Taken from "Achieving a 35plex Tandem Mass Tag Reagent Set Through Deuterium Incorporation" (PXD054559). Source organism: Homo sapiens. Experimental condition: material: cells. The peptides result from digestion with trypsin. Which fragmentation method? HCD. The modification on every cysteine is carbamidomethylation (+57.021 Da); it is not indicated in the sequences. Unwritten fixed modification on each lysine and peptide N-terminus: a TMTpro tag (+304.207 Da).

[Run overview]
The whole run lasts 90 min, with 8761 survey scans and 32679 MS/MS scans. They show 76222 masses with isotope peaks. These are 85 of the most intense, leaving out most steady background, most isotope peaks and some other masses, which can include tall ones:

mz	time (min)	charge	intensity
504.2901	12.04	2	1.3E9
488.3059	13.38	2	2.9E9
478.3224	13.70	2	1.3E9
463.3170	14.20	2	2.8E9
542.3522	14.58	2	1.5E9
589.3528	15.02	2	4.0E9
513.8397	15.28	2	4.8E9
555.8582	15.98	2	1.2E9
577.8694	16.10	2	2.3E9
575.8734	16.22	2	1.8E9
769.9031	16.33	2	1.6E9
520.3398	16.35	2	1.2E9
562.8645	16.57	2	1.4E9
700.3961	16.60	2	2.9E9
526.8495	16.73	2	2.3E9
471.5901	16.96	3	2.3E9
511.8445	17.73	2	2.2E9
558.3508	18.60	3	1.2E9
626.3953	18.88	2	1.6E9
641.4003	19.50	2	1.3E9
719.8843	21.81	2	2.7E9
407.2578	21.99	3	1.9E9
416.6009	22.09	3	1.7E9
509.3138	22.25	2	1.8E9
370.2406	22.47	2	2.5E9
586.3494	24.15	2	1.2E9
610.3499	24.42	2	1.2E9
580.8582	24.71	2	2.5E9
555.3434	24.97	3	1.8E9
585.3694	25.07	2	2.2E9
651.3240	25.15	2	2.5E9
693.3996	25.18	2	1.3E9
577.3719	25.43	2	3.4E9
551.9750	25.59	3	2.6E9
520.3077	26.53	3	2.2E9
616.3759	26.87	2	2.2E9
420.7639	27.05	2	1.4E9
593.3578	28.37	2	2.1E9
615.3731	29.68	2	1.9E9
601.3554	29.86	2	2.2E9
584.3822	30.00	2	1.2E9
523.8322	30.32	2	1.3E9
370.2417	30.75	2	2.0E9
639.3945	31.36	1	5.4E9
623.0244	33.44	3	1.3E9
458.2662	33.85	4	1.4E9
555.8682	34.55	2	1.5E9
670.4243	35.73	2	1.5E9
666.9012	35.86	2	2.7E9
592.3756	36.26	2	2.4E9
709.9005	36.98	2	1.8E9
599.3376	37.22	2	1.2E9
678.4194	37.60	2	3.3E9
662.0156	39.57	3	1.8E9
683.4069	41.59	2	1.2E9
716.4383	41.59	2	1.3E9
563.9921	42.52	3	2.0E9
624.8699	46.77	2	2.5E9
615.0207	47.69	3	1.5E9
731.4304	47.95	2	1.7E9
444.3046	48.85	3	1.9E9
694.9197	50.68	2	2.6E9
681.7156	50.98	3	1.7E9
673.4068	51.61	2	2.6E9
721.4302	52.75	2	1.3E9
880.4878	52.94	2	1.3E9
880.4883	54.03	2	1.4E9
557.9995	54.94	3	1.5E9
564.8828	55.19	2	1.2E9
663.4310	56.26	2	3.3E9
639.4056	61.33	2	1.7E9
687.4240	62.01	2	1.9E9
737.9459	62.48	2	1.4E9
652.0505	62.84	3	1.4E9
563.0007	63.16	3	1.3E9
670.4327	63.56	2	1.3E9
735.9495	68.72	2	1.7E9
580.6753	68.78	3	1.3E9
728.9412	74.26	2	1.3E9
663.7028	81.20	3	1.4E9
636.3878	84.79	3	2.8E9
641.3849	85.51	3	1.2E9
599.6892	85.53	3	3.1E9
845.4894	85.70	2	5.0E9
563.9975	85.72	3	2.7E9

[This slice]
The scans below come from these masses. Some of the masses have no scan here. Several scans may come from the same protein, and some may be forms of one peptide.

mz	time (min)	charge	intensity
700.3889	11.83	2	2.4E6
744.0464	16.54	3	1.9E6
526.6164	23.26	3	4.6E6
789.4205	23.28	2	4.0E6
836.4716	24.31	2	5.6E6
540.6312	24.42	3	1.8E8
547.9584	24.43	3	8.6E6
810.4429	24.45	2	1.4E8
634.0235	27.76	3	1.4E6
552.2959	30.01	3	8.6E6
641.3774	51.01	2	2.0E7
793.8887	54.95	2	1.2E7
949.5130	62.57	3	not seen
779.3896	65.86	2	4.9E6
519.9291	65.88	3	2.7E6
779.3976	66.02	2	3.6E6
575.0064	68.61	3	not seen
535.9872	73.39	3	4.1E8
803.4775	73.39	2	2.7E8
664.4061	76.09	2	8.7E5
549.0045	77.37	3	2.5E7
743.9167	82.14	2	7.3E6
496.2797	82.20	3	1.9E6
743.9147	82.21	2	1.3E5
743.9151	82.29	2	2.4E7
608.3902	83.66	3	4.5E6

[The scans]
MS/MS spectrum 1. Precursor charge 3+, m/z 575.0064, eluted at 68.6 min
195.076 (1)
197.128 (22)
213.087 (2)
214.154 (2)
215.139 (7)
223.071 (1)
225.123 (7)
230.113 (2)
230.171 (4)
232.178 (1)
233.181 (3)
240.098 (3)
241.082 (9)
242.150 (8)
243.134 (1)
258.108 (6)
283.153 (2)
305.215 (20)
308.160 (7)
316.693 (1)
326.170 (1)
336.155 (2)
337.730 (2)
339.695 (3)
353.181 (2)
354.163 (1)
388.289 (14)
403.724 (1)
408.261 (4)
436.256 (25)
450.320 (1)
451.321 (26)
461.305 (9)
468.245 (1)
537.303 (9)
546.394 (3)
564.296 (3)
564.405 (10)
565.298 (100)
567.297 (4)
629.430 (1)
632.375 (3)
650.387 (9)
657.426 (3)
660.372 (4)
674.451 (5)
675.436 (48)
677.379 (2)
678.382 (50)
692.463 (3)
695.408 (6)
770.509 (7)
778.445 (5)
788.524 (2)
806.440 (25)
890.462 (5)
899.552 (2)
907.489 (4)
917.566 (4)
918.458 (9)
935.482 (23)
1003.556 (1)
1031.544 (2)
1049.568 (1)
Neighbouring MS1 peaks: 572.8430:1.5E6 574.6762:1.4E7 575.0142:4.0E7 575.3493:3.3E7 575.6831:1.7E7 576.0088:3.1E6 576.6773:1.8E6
Peptide call: MEIQEIQ(-nh3)LK (0.50) or MELQEIQ(-nh3)LK (0.10)
From: Tropomyosin alpha-3 chain (TPM3, P06753) (or a close relative), if the peptide is right
Ions assigned (best match): 565.298 -> b2 | 678.382 -> b3 | 675.436 -> y3 | 451.321 -> y1 | 436.256 -> b1 | 806.440 -> b4 | 935.482 -> b5 | 197.128 -> internal IQ(-nh3)-CO | 305.215 -> cleaved tag | 564.405 -> y2 | 650.387 -> a3 | 537.303 -> a2 | 918.458 -> b5-NH3 | 242.150 -> internal IQ | 770.509 -> y4-H2O | 215.139 -> internal EI-CO | 225.123 -> internal IQ(-nh3) | 258.108 -> internal QE | 778.445 -> a4 | 917.566 -> y5 | 907.489 -> a5 | 408.261 -> a1 | 660.372 -> b3-H2O | 546.394 -> y2-H2O | 240.098 -> internal QE-H2O | 657.426 -> y3-H2O | 788.524 -> y4 | 214.154 -> internal IQ-CO | 899.552 -> y5-H2O | 230.113 -> internal QE-CO | 1031.544 -> b6-NH3 | 243.134 -> internal EI

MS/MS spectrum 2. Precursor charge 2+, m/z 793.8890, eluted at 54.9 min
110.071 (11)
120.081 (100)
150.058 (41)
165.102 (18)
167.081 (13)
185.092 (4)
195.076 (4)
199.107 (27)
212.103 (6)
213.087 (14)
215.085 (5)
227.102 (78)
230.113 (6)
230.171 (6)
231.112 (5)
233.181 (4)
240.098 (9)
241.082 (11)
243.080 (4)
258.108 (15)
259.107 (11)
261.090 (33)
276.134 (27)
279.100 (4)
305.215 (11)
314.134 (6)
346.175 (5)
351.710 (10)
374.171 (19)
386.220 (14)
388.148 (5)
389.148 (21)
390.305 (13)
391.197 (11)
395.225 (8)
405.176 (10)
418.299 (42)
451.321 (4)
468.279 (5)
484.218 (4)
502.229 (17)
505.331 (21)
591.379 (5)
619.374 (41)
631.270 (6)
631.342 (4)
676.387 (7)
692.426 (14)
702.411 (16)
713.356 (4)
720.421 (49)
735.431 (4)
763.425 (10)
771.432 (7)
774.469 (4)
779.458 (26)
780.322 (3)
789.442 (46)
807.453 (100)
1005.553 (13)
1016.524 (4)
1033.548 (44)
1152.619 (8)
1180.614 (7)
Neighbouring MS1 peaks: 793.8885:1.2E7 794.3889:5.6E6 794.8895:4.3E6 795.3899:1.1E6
Peptide call: LSNTSPEFQEM (0.99)
From: Phosphatidylinositol-3-phosphatase SAC1 (SACM1L, Q9NTJ5)
Ions assigned: 807.453 -> b5 | 120.081 -> immonium F | 227.102 -> internal PE | 720.421 -> b4 | 789.442 -> b5-H2O | 1033.548 -> b7 | 418.299 -> b1 | 619.374 -> b3 | 150.058 -> y1 | 261.090 -> y2-H2O | 199.107 -> internal PE-CO | 276.134 -> internal FQ | 779.458 -> a5 | 389.148 -> y3-H2O | 505.331 -> b2 | 374.171 -> internal PEF | 502.229 -> internal PEFQ | 702.411 -> b4-H2O | 258.108 -> internal QE | 692.426 -> a4 | 390.305 -> a1 | 1005.553 -> a7 | 167.081 -> internal SP-H2O | 305.215 -> cleaved tag | 405.176 -> internal EFQ | 240.098 -> internal QE-H2O | 1152.619 -> a8 | 1180.614 -> b8 | 230.113 -> internal QE-CO | 314.134 -> internal SPE | 631.270 -> internal PEFQE | 591.379 -> a3 | 279.100 -> y2 | 1016.524 -> b7-NH3 | 185.092 -> internal SP | 780.322 -> y6

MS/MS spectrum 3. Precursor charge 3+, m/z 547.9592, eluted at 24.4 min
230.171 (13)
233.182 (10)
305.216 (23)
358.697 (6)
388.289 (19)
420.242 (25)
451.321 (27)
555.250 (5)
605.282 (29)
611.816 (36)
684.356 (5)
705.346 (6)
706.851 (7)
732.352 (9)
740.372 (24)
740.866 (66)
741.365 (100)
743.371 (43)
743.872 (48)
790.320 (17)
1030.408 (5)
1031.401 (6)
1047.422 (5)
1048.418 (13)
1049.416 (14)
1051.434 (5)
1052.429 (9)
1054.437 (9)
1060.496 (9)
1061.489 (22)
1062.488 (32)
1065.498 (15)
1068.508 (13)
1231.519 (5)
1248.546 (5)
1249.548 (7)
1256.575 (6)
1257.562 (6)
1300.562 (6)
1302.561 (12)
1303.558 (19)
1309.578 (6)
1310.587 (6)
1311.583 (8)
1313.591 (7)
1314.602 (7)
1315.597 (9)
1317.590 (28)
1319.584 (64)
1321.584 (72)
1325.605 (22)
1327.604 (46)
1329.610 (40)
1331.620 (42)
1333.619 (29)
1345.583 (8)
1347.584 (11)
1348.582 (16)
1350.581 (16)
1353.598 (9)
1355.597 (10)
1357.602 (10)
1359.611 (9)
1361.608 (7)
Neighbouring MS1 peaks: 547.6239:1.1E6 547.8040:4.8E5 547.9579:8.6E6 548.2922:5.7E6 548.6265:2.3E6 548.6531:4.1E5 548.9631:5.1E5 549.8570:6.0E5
Peptide call: no reliable match

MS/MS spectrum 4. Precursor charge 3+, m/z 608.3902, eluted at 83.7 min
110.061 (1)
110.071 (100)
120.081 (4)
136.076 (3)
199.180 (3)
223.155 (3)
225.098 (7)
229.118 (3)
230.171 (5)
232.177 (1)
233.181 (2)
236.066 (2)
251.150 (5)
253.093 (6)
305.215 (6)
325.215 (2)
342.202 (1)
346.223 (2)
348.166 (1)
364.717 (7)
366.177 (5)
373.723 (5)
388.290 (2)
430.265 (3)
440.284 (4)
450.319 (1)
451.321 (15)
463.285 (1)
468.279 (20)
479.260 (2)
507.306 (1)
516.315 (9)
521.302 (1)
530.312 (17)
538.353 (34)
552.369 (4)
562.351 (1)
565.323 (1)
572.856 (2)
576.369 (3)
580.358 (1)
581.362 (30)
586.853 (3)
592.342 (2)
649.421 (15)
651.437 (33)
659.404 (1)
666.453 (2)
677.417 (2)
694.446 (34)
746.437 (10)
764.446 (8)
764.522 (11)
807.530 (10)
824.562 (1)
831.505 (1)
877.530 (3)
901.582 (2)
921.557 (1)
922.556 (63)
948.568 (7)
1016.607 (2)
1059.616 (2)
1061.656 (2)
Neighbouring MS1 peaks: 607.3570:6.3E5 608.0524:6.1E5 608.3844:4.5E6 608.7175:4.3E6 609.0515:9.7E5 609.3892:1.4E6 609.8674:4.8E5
Peptide call: GTLTSLALLPTK (0.90)
From: WD repeat-containing protein 81 (WDR81, Q562E7)
Ions assigned: 451.321 -> y1 | 649.421 -> y3 | 746.437 -> b5-H2O | 764.446 -> b5 | 948.568 -> b7 | 305.215 -> cleaved tag | 552.369 -> y2 | 576.369 -> b3 | 877.530 -> b6 | 677.417 -> b4 | 325.215 -> y3 2+ | 1061.656 -> b8 | 463.285 -> b2 | 659.404 -> b4-H2O

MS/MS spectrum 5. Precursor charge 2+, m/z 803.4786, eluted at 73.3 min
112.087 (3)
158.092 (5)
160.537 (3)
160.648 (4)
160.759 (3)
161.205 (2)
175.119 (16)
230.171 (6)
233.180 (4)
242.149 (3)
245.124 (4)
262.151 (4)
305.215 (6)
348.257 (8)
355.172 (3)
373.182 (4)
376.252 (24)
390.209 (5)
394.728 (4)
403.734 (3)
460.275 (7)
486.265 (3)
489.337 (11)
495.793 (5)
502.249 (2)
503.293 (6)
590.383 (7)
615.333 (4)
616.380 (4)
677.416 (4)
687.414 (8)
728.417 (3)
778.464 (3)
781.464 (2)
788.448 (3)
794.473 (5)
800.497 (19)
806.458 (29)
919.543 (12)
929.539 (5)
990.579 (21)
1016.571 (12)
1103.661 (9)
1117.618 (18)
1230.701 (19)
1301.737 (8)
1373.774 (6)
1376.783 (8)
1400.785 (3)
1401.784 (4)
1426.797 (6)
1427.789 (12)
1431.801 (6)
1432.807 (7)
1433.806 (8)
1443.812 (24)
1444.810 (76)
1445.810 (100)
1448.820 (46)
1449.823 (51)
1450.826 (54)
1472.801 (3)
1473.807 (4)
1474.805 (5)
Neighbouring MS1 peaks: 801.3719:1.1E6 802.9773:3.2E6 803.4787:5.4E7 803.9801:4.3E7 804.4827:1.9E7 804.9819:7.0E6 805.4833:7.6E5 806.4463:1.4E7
Peptide call: ALTSEIALLQSR (0.99)
From: Dolichyl-diphosphooligosaccharide--protein glycosyltransferase subunit 1 (RPN1, P04843)
Ions assigned: 806.458 -> b5 | 376.252 -> b1 | 990.579 -> b7 | 800.497 -> y7 | 1230.701 -> y11 | 1117.618 -> y10 | 175.119 -> y1 | 1016.571 -> y9 | 919.543 -> b6 | 489.337 -> b2 | 1103.661 -> b8 | 687.414 -> y6 | 348.257 -> a1 | 590.383 -> b3 | 305.215 -> cleaved tag | 503.293 -> y4 | 929.539 -> y8 | 158.092 -> y1-NH3 | 794.473 -> prec-H2O 2+ | 390.209 -> y3 | 677.416 -> b4 | 262.151 -> y2 | 245.124 -> y2-NH3 | 373.182 -> y3-NH3 | 616.380 -> y5 | 778.464 -> a5 | 788.448 -> b5-H2O | 486.265 -> y4-NH3 | 112.087 -> immonium R-NH3

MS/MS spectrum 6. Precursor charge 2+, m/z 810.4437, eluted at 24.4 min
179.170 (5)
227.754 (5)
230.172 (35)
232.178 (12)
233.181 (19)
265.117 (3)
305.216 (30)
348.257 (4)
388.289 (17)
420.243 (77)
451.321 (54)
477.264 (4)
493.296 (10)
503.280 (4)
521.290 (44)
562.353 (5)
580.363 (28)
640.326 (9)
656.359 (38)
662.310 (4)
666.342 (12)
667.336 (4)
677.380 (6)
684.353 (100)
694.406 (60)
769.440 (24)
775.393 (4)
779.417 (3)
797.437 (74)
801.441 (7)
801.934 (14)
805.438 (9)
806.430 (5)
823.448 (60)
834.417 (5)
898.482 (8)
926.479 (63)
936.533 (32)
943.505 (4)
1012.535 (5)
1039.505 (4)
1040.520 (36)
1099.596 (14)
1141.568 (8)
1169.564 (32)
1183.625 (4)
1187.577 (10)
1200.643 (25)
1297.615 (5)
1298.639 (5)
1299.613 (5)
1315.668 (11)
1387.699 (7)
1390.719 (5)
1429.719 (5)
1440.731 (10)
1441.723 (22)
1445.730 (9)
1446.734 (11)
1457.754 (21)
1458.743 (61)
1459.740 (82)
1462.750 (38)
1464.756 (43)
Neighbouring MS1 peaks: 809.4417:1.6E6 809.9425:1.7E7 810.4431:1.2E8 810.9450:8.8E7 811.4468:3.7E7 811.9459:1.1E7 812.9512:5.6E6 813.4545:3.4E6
Peptide call: DTYIENEK (0.99)
From: Dolichyl-diphosphooligosaccharide--protein glycosyltransferase subunit 1 (RPN1, P04843)
Ions assigned: 684.353 -> b3 | 420.243 -> b1 | 797.437 -> b4 | 926.479 -> b5 | 823.448 -> y4 | 694.406 -> y3 | 451.321 -> y1 | 521.290 -> b2 | 656.359 -> a3 | 1040.520 -> b6 | 936.533 -> y5 | 1169.564 -> b7 | 305.216 -> cleaved tag | 580.363 -> y2 | 1200.643 -> y7 | 769.440 -> a4 | 1099.596 -> y6 | 801.934 -> prec-NH3 2+ | 666.342 -> b3-H2O | 493.296 -> a2 | 805.438 -> y4-H2O | 898.482 -> a5 | 1141.568 -> a7 | 801.441 -> prec-H2O 2+ | 677.380 -> y3-NH3 | 562.353 -> y2-H2O | 503.280 -> b2-H2O | 1183.625 -> y7-NH3 | 265.117 -> internal TY

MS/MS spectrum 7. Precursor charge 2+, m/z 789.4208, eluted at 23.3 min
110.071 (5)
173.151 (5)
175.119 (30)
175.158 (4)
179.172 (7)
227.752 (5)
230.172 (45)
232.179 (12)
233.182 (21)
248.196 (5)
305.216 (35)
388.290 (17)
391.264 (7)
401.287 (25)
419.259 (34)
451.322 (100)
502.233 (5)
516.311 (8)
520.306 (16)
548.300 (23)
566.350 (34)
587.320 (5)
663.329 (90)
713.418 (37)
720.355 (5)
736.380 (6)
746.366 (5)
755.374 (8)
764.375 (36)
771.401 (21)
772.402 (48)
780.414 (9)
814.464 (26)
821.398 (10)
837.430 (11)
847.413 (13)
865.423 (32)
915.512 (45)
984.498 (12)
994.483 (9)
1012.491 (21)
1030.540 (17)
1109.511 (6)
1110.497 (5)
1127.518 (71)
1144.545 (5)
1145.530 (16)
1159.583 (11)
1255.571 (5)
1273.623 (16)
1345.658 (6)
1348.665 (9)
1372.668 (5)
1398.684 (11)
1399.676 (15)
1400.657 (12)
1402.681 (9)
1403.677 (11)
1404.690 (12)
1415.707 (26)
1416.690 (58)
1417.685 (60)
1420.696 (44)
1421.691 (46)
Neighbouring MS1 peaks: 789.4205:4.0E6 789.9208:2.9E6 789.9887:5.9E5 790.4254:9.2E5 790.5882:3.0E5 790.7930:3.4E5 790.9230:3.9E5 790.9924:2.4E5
Peptide call: NEDTTFDK (0.99)
From: RNA helicase aquarius (AQR, O60306)
Ions assigned: 451.322 -> y1 | 663.329 -> b3 | 1127.518 -> b7 | 915.512 -> y5 | 713.418 -> y3 | 764.375 -> b4 | 305.216 -> cleaved tag | 566.350 -> y2 | 419.259 -> b1 | 865.423 -> b5 | 814.464 -> y4 | 548.300 -> b2 | 1012.491 -> b6 | 1030.540 -> y6 | 520.306 -> a2 | 847.413 -> b5-H2O | 984.498 -> a6 | 1159.583 -> y7 | 837.430 -> a5 | 994.483 -> b6-H2O | 780.414 -> prec-H2O 2+ | 391.264 -> a1 | 1109.511 -> b7-H2O | 736.380 -> a4 | 1110.497 -> b7-NH3 | 746.366 -> b4-H2O

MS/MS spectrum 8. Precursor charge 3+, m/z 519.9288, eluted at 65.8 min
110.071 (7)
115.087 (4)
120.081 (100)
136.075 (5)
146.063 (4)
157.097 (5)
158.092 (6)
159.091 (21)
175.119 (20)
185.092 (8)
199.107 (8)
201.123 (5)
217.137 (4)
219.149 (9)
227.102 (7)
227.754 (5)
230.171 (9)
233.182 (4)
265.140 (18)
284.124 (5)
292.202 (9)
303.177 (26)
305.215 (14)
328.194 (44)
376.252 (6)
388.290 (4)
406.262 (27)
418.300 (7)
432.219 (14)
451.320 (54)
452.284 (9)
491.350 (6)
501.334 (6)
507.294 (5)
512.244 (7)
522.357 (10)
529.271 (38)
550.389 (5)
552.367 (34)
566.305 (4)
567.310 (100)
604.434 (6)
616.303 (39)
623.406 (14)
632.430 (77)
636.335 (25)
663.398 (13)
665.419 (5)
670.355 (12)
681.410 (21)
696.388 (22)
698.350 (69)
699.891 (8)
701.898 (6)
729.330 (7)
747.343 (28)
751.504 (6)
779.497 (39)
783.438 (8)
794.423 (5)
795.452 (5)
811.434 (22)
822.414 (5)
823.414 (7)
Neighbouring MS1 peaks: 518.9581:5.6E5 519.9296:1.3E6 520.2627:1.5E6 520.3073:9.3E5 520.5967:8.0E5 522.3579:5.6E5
Peptide call: FDMLMSPEGAR (0.99)
From: Leucine-rich repeat-containing protein 20 (LRRC20, Q8TCA0)
Ions assigned: 120.081 -> immonium F | 567.310 -> b2 | 698.350 -> b3 | 616.303 -> y6 | 529.271 -> y5 | 747.343 -> y7 | 303.177 -> y3 | 811.434 -> b4 | 175.119 -> y1 | 265.140 -> y5 2+ | 305.215 -> cleaved tag | 432.219 -> y4 | 670.355 -> a3 | 452.284 -> b1 | 185.092 -> internal SP | 783.438 -> a4 | 199.107 -> internal PE-CO | 227.102 -> internal PE | 729.330 -> y7-H2O | 512.244 -> y5-NH3 | 158.092 -> y1-NH3 | 157.097 -> internal SP-CO | 284.124 -> internal PEG

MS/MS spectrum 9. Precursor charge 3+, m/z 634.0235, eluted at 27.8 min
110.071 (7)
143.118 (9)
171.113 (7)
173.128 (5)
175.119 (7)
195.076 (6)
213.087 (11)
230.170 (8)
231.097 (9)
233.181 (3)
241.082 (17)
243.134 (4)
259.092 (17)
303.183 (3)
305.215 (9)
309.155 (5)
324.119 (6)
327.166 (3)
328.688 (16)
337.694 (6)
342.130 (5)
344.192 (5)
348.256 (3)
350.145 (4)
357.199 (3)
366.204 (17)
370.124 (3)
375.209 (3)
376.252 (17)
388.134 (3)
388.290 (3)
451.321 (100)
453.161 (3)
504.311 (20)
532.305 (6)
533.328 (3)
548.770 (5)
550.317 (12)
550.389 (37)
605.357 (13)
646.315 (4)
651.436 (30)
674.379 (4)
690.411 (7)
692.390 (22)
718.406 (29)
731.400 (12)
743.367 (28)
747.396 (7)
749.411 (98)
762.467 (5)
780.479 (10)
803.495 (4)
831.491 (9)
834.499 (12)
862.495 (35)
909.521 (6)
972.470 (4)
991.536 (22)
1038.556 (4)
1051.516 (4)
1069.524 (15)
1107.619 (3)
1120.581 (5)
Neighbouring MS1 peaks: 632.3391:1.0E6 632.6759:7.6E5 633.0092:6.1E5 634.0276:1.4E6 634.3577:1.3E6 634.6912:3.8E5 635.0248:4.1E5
Peptide call: AQTSGIEEETVK (0.99)
From: Protein AF-10 (MLLT10, P55197)
Ions assigned: 451.321 -> y1 | 749.411 -> b5 | 550.389 -> y2 | 862.495 -> b6 | 651.436 -> y3 | 692.390 -> b4 | 991.536 -> b7 | 504.311 -> b2 | 376.252 -> b1 | 259.092 -> internal EE | 241.082 -> internal EE-H2O | 605.357 -> b3 | 834.499 -> a6 | 731.400 -> b5-H2O | 213.087 -> internal ET-H2O | 780.479 -> y4 | 305.215 -> cleaved tag | 231.097 -> internal ET | 143.118 -> internal GI-CO | 171.113 -> internal GI | 909.521 -> y5 | 762.467 -> y4-H2O | 1120.581 -> b8 | 1038.556 -> y6 | 674.379 -> b4-H2O | 243.134 -> internal IE | 348.256 -> a1 | 370.124 -> internal EEE-H2O | 388.134 -> internal EEE

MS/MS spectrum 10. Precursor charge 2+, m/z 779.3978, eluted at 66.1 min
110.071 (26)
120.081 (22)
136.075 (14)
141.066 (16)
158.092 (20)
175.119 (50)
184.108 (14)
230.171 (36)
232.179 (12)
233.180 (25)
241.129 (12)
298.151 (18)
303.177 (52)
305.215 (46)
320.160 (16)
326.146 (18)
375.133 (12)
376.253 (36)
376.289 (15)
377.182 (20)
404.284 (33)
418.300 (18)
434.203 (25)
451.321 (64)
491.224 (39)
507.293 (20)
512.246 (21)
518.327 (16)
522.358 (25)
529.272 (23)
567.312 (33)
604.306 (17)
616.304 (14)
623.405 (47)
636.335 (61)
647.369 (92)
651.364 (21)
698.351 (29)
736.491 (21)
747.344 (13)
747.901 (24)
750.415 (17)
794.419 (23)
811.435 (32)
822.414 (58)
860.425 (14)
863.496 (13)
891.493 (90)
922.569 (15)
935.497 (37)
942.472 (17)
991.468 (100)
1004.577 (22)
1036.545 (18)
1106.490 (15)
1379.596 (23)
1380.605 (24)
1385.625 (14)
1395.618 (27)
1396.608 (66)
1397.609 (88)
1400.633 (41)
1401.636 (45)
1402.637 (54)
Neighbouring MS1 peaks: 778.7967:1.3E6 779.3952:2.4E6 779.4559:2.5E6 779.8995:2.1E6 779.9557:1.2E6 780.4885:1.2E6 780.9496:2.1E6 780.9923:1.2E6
Same neutral mass as scan 8, at another charge and at about the same time. Recurring here: that scan's b2, b3, b4, y1, y3, y5, y6 and y7.
Peptide call: FDMLMSPEGAR (0.90)
From: Leucine-rich repeat-containing protein 20 (LRRC20, Q8TCA0)
Ions assigned: 991.468 -> y9 | 303.177 -> y3 | 175.119 -> y1 | 305.215 -> cleaved tag | 567.312 -> b2 | 811.435 -> b4 | 698.351 -> b3 | 529.272 -> y5 | 120.081 -> immonium F | 512.246 -> y5-NH3 | 158.092 -> y1-NH3 | 942.472 -> b5 | 1106.490 -> y10 | 616.304 -> y6 | 860.425 -> y8 | 747.344 -> y7

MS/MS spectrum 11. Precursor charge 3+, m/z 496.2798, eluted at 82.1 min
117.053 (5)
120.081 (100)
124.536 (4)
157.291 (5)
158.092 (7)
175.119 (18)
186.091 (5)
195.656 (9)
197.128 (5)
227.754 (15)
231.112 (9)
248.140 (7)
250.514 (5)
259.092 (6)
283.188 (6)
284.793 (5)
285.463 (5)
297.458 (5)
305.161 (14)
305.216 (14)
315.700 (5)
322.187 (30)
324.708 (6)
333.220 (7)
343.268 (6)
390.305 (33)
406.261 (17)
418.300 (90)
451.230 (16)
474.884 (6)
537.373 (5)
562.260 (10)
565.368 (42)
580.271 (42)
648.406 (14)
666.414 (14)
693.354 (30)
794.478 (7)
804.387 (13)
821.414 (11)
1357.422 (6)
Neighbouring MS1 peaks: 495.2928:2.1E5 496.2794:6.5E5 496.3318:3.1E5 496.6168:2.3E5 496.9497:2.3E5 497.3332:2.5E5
Peptide call: IFTQLEEFR (0.99)
From: RNA helicase aquarius (AQR, O60306)
Ions assigned: 120.081 -> immonium F | 418.300 -> b1 | 580.271 -> y4 | 565.368 -> b2 | 390.305 -> a1 | 322.187 -> y2 | 693.354 -> y5 | 175.119 -> y1 | 451.230 -> y3 | 648.406 -> b3-H2O | 305.216 -> cleaved tag | 305.161 -> y2-NH3 | 666.414 -> b3 | 804.387 -> y6-NH3 | 821.414 -> y6 | 562.260 -> y4-H2O | 158.092 -> y1-NH3 | 794.478 -> b4 | 259.092 -> internal EE | 537.373 -> a2

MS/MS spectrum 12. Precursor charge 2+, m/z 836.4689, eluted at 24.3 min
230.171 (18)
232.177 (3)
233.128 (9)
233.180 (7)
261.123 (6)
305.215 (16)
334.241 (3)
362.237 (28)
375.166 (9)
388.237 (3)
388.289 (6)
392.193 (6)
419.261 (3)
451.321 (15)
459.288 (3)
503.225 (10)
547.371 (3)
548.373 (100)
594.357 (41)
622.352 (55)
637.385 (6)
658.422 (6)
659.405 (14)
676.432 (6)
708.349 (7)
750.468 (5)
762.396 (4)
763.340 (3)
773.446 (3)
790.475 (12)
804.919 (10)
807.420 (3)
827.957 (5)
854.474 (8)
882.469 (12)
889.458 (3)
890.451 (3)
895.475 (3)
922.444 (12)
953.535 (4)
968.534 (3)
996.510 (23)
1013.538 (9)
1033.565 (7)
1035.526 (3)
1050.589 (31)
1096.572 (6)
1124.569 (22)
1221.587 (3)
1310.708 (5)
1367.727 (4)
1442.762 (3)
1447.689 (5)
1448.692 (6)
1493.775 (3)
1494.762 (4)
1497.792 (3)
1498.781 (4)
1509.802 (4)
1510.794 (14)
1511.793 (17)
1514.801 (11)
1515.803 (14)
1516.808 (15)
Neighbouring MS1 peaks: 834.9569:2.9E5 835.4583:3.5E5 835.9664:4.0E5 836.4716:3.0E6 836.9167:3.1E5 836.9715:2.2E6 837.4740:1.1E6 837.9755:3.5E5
Peptide call: GPYPYNQPK (0.99)
From: RNA helicase aquarius (AQR, O60306)
Ions assigned: 548.373 -> y2 | 622.352 -> b3 | 594.357 -> a3 | 1050.589 -> y6 | 362.237 -> b1 | 996.510 -> b6 | 1124.569 -> b7 | 305.215 -> cleaved tag | 451.321 -> y1 | 659.405 -> y3-NH3 | 882.469 -> b5 | 790.475 -> y4 | 503.225 -> internal PYNQ | 233.128 -> internal PY-CO | 375.166 -> internal PYN | 854.474 -> a5 | 1033.565 -> y6-NH3 | 261.123 -> internal PY | 658.422 -> y3-H2O | 1096.572 -> a7 | 676.432 -> y3 | 827.957 -> prec-NH3 2+ | 1310.708 -> y8 | 953.535 -> y5 | 763.340 -> internal PYPYNQ | 773.446 -> y4-NH3 | 334.241 -> a1 | 459.288 -> b2

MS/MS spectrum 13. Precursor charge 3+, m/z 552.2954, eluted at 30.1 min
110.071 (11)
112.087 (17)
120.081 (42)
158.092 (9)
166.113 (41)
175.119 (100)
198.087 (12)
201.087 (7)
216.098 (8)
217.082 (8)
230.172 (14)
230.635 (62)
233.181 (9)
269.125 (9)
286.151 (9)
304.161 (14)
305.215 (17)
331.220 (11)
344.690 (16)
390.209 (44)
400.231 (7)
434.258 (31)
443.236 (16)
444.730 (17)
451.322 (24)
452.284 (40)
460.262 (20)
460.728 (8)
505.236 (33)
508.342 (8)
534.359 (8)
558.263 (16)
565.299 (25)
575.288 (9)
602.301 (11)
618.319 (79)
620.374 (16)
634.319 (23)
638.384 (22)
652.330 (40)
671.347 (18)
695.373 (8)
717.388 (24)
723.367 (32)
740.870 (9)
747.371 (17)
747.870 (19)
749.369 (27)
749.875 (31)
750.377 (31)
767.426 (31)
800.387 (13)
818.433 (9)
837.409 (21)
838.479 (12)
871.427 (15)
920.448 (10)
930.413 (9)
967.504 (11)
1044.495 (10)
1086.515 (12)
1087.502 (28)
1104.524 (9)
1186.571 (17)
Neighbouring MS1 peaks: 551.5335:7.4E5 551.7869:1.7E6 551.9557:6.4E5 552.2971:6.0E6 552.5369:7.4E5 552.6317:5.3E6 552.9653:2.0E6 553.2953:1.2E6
Peptide call: FVSEAELDERR (0.99)
From: PSME3-interacting protein (PSME3IP1, Q9GZU8)
Ions assigned: 175.119 -> y1 | 230.635 -> y3 2+ | 120.081 -> immonium F | 166.113 -> y2 2+ | 452.284 -> b1 | 767.426 -> b4 | 1087.502 -> y9-NH3 | 638.384 -> b3 | 460.262 -> y3 | 671.347 -> y5-NH3 | 444.730 -> y7 2+ | 305.215 -> cleaved tag | 112.087 -> immonium R-NH3 | 1186.571 -> y10-NH3 | 558.263 -> y4-NH3 | 620.374 -> b3-H2O | 344.690 -> y5 2+ | 443.236 -> y3-NH3 | 871.427 -> y7-NH3 | 800.387 -> y6-NH3 | 1086.515 -> y9-H2O | 967.504 -> b6 | 331.220 -> y2 | 602.301 -> y10 2+ | 575.288 -> y4 | 1104.524 -> y9 | 286.151 -> internal ER | 158.092 -> y1-NH3 | 217.082 -> internal SE | 201.087 -> internal EA

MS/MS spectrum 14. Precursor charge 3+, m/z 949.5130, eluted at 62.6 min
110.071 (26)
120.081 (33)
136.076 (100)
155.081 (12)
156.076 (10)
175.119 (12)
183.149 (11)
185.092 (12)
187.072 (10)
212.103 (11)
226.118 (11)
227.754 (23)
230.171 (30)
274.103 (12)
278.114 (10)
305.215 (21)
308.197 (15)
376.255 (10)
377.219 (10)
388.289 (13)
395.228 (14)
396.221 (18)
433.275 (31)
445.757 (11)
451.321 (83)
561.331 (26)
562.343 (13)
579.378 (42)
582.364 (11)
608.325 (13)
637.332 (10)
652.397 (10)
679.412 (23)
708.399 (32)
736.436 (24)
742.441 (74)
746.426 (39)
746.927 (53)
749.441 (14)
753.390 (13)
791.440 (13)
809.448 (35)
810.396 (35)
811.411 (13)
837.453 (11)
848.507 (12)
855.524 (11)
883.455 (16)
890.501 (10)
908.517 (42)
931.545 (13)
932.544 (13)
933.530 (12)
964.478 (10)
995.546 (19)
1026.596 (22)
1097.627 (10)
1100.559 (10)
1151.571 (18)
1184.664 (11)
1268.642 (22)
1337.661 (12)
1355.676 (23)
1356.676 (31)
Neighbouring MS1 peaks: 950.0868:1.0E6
Peptide call: QQFTVSSGESPPLSAGNIYQK (0.99)
From: WD repeat-containing protein 81 (WDR81, Q562E7)
Ions assigned: 136.076 -> immonium Y | 451.321 -> y1 | 742.441 -> y3 | 746.927 -> y11 2+ iso1 | 908.517 -> b5 | 579.378 -> y2 | 746.426 -> y11 2+ | 809.448 -> b4 | 120.081 -> immonium F | 708.399 -> b3 | 433.275 -> b1 | 1356.676 -> b10 iso1 | 561.331 -> b2 | 1355.676 -> b10 | 1268.642 -> b9 | 1026.596 -> y6 | 305.215 -> cleaved tag | 995.546 -> b6 | 308.197 -> internal PPL | 395.228 -> internal SPPL | 791.440 -> b4-H2O | 1337.661 -> b10-H2O | 185.092 -> internal SP | 274.103 -> internal SGE | 855.524 -> y4 | 1184.664 -> y8 | 890.501 -> b5-H2O | 187.072 -> internal GE | 1097.627 -> y7

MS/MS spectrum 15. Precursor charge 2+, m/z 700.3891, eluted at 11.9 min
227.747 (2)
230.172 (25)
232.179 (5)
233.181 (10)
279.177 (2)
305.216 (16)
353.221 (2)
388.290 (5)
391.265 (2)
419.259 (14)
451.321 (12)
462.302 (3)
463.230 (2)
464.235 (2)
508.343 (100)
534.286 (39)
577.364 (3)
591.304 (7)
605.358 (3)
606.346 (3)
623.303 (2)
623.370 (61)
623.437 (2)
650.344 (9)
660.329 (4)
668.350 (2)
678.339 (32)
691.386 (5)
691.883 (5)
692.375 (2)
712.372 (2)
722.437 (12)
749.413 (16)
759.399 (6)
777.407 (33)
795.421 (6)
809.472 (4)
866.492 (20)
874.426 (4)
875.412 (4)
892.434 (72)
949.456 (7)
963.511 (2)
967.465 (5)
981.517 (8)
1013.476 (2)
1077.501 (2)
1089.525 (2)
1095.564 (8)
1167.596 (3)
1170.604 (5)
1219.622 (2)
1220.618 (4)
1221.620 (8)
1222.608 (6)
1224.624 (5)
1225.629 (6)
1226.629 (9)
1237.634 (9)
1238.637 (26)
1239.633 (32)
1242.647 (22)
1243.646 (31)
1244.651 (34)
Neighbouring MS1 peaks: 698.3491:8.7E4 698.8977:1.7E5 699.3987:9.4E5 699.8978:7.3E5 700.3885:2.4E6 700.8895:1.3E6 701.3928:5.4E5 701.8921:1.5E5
Peptide call: NDGSVDGK (0.75)
Ions assigned: 508.343 -> y2 | 892.434 -> b6 | 623.370 -> y3 | 534.286 -> b2 | 777.407 -> b5 | 678.339 -> b4 | 866.492 -> y6 | 749.413 -> a5 | 305.216 -> cleaved tag | 419.259 -> b1 | 722.437 -> y4 | 451.321 -> y1 | 650.344 -> a4 | 981.517 -> y7 | 591.304 -> b3 | 949.456 -> b7 | 759.399 -> b5-H2O | 691.883 -> prec-H2O 2+ iso1 | 691.386 -> prec-H2O 2+ | 809.472 -> y5 | 660.329 -> b4-H2O | 875.412 -> b6-NH3 | 874.426 -> b6-H2O | 605.358 -> y3-H2O | 606.346 -> y3-NH3 | 391.265 -> a1 | 963.511 -> y7-H2O

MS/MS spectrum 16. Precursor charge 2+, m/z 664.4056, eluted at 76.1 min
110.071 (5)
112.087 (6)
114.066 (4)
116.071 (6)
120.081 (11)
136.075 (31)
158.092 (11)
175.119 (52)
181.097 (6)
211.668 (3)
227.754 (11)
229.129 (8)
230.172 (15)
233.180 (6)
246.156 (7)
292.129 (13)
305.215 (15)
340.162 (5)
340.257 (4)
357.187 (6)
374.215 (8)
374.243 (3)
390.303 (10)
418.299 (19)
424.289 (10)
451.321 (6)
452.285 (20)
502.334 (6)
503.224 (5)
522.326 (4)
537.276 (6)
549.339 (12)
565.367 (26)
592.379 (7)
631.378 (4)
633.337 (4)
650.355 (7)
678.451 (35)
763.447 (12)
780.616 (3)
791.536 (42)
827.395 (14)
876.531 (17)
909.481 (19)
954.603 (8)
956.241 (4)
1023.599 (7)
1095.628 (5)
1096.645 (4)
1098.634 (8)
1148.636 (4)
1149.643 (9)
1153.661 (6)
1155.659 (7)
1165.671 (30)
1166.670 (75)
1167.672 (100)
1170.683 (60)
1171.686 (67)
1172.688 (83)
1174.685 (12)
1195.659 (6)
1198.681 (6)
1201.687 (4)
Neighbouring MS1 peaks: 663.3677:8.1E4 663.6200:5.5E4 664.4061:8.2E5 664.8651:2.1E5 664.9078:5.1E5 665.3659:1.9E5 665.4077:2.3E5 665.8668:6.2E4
Peptide call: FILLYQAR (0.99)
From: WD repeat-containing protein 81 (WDR81, Q562E7)
Ions assigned: 175.119 -> y1 | 791.536 -> b4 | 678.451 -> b3 | 136.075 -> immonium Y | 565.367 -> b2 | 452.285 -> b1 | 876.531 -> y7 | 305.215 -> cleaved tag | 763.447 -> y6 | 158.092 -> y1-NH3 | 120.081 -> immonium F | 424.289 -> a1 | 229.129 -> y2-NH3 | 954.603 -> b5 | 374.215 -> y3 | 246.156 -> y2 | 357.187 -> y3-NH3 | 112.087 -> immonium R-NH3 | 537.276 -> y4 | 633.337 -> y5-NH3 | 340.257 -> internal ILL

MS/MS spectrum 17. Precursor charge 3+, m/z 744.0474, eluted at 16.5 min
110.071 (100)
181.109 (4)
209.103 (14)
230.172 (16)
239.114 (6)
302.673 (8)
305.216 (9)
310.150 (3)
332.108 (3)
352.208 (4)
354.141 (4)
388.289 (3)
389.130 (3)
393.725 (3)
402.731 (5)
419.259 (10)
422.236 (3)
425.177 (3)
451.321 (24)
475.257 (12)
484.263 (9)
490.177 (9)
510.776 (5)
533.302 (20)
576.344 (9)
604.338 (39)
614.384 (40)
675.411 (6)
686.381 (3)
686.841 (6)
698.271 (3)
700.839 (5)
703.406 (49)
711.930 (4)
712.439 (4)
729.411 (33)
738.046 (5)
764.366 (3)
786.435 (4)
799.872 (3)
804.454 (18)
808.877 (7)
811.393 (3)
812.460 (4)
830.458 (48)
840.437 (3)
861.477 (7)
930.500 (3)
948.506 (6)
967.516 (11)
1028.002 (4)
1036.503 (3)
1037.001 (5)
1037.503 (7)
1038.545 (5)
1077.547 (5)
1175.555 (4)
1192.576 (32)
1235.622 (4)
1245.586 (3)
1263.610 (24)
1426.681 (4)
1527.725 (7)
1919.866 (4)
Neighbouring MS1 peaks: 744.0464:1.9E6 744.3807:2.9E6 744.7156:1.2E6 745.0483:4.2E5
Peptide call: NNAVTGSEDAHTDYK (0.99)
From: UDP-N-acetylglucosamine transferase subunit ALG13 (ALG13, Q9NP73)
Ions assigned: 110.071 -> immonium H | 703.406 -> b4 | 830.458 -> y4 | 614.384 -> y2 | 604.338 -> b3 | 729.411 -> y3 | 1192.576 -> b9 | 1263.610 -> b10 | 451.321 -> y1 | 533.302 -> b2 | 804.454 -> b5 | 209.103 -> internal AH | 475.257 -> y5-H2O 2+ | 967.516 -> y5 | 419.259 -> b1 | 484.263 -> y5 2+ | 305.216 -> cleaved tag | 576.344 -> a3 | 861.477 -> b6 | 808.877 -> b13 2+ | 1527.725 -> y11 | 239.114 -> internal HT | 675.411 -> a4 | 948.506 -> b7 | 1038.545 -> y6 | 510.776 -> y6-H2O 2+ | 1077.547 -> b8 | 738.046 -> prec-H2O 3+ | 700.839 -> b11 2+ | 1175.555 -> b9-NH3 | 354.141 -> internal HTD | 1426.681 -> y10 | 181.109 -> internal AH-CO | 786.435 -> b5-H2O | 1235.622 -> a10 | 799.872 -> b13-H2O 2+ | 930.500 -> b7-H2O | 389.130 -> internal GSED | 332.108 -> internal SED | 425.177 -> internal DAHT | 764.366 -> y11 2+ | 686.381 -> b4-NH3 | 310.150 -> internal AHT

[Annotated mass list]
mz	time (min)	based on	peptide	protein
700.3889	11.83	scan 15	NDGSVDGK (uncertain)	-
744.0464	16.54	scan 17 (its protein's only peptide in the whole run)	NNAVTGSEDAHTDYK	ALG13 (rests on one peptide)
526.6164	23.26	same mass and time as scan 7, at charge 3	NEDTTFDK	AQR
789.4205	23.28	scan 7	NEDTTFDK	AQR
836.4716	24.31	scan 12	GPYPYNQPK	AQR
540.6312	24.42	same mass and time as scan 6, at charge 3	DTYIENEK	RPN1
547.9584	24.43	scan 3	no label	-
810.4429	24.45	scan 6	DTYIENEK	RPN1
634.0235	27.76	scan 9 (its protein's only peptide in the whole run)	AQTSGIEEETVK	MLLT10 (rests on one peptide)
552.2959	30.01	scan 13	FVSEAELDERR	PSME3IP1
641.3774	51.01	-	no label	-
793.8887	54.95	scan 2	LSNTSPEFQEM	SACM1L
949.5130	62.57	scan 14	QQFTVSSGESPPLSAGNIYQK	WDR81
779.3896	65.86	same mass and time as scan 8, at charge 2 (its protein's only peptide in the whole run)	FDMLMSPEGAR	LRRC20 (rests on one peptide)
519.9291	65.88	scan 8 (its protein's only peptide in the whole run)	FDMLMSPEGAR	LRRC20 (rests on one peptide)
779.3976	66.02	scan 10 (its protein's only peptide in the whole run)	FDMLMSPEGAR	LRRC20 (rests on one peptide)
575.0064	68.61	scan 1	MEIQEIQ(-nh3)LK (only a guess)	TPM3 (or a close relative), if the peptide is right
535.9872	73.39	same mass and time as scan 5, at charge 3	ALTSEIALLQSR	RPN1
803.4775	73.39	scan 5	ALTSEIALLQSR	RPN1
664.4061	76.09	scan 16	FILLYQAR	WDR81
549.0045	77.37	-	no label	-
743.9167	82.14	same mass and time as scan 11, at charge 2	IFTQLEEFR	AQR
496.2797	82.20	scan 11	IFTQLEEFR	AQR
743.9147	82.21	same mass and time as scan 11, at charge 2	IFTQLEEFR	AQR
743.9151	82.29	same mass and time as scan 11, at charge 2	IFTQLEEFR	AQR
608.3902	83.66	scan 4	GTLTSLALLPTK	WDR81

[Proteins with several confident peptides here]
- Scans 4, 14 and 16: 3 peptides of WD repeat-containing protein 81 (WDR81, Q562E7). These scans cover residues 883-890, 1263-1283 and 1914-1925 of its 1941 residues.
- Scans 5 and 6: 2 peptides of Dolichyl-diphosphooligosaccharide--protein glycosyltransferase subunit 1 (RPN1, P04843). These scans cover residues 525-536 and 580-587 of its 607 residues.
- Scans 7, 11 and 12: 3 peptides of RNA helicase aquarius (AQR, O60306). These scans cover residues 393-400, 788-796 and 1004-1012 of its 1485 residues.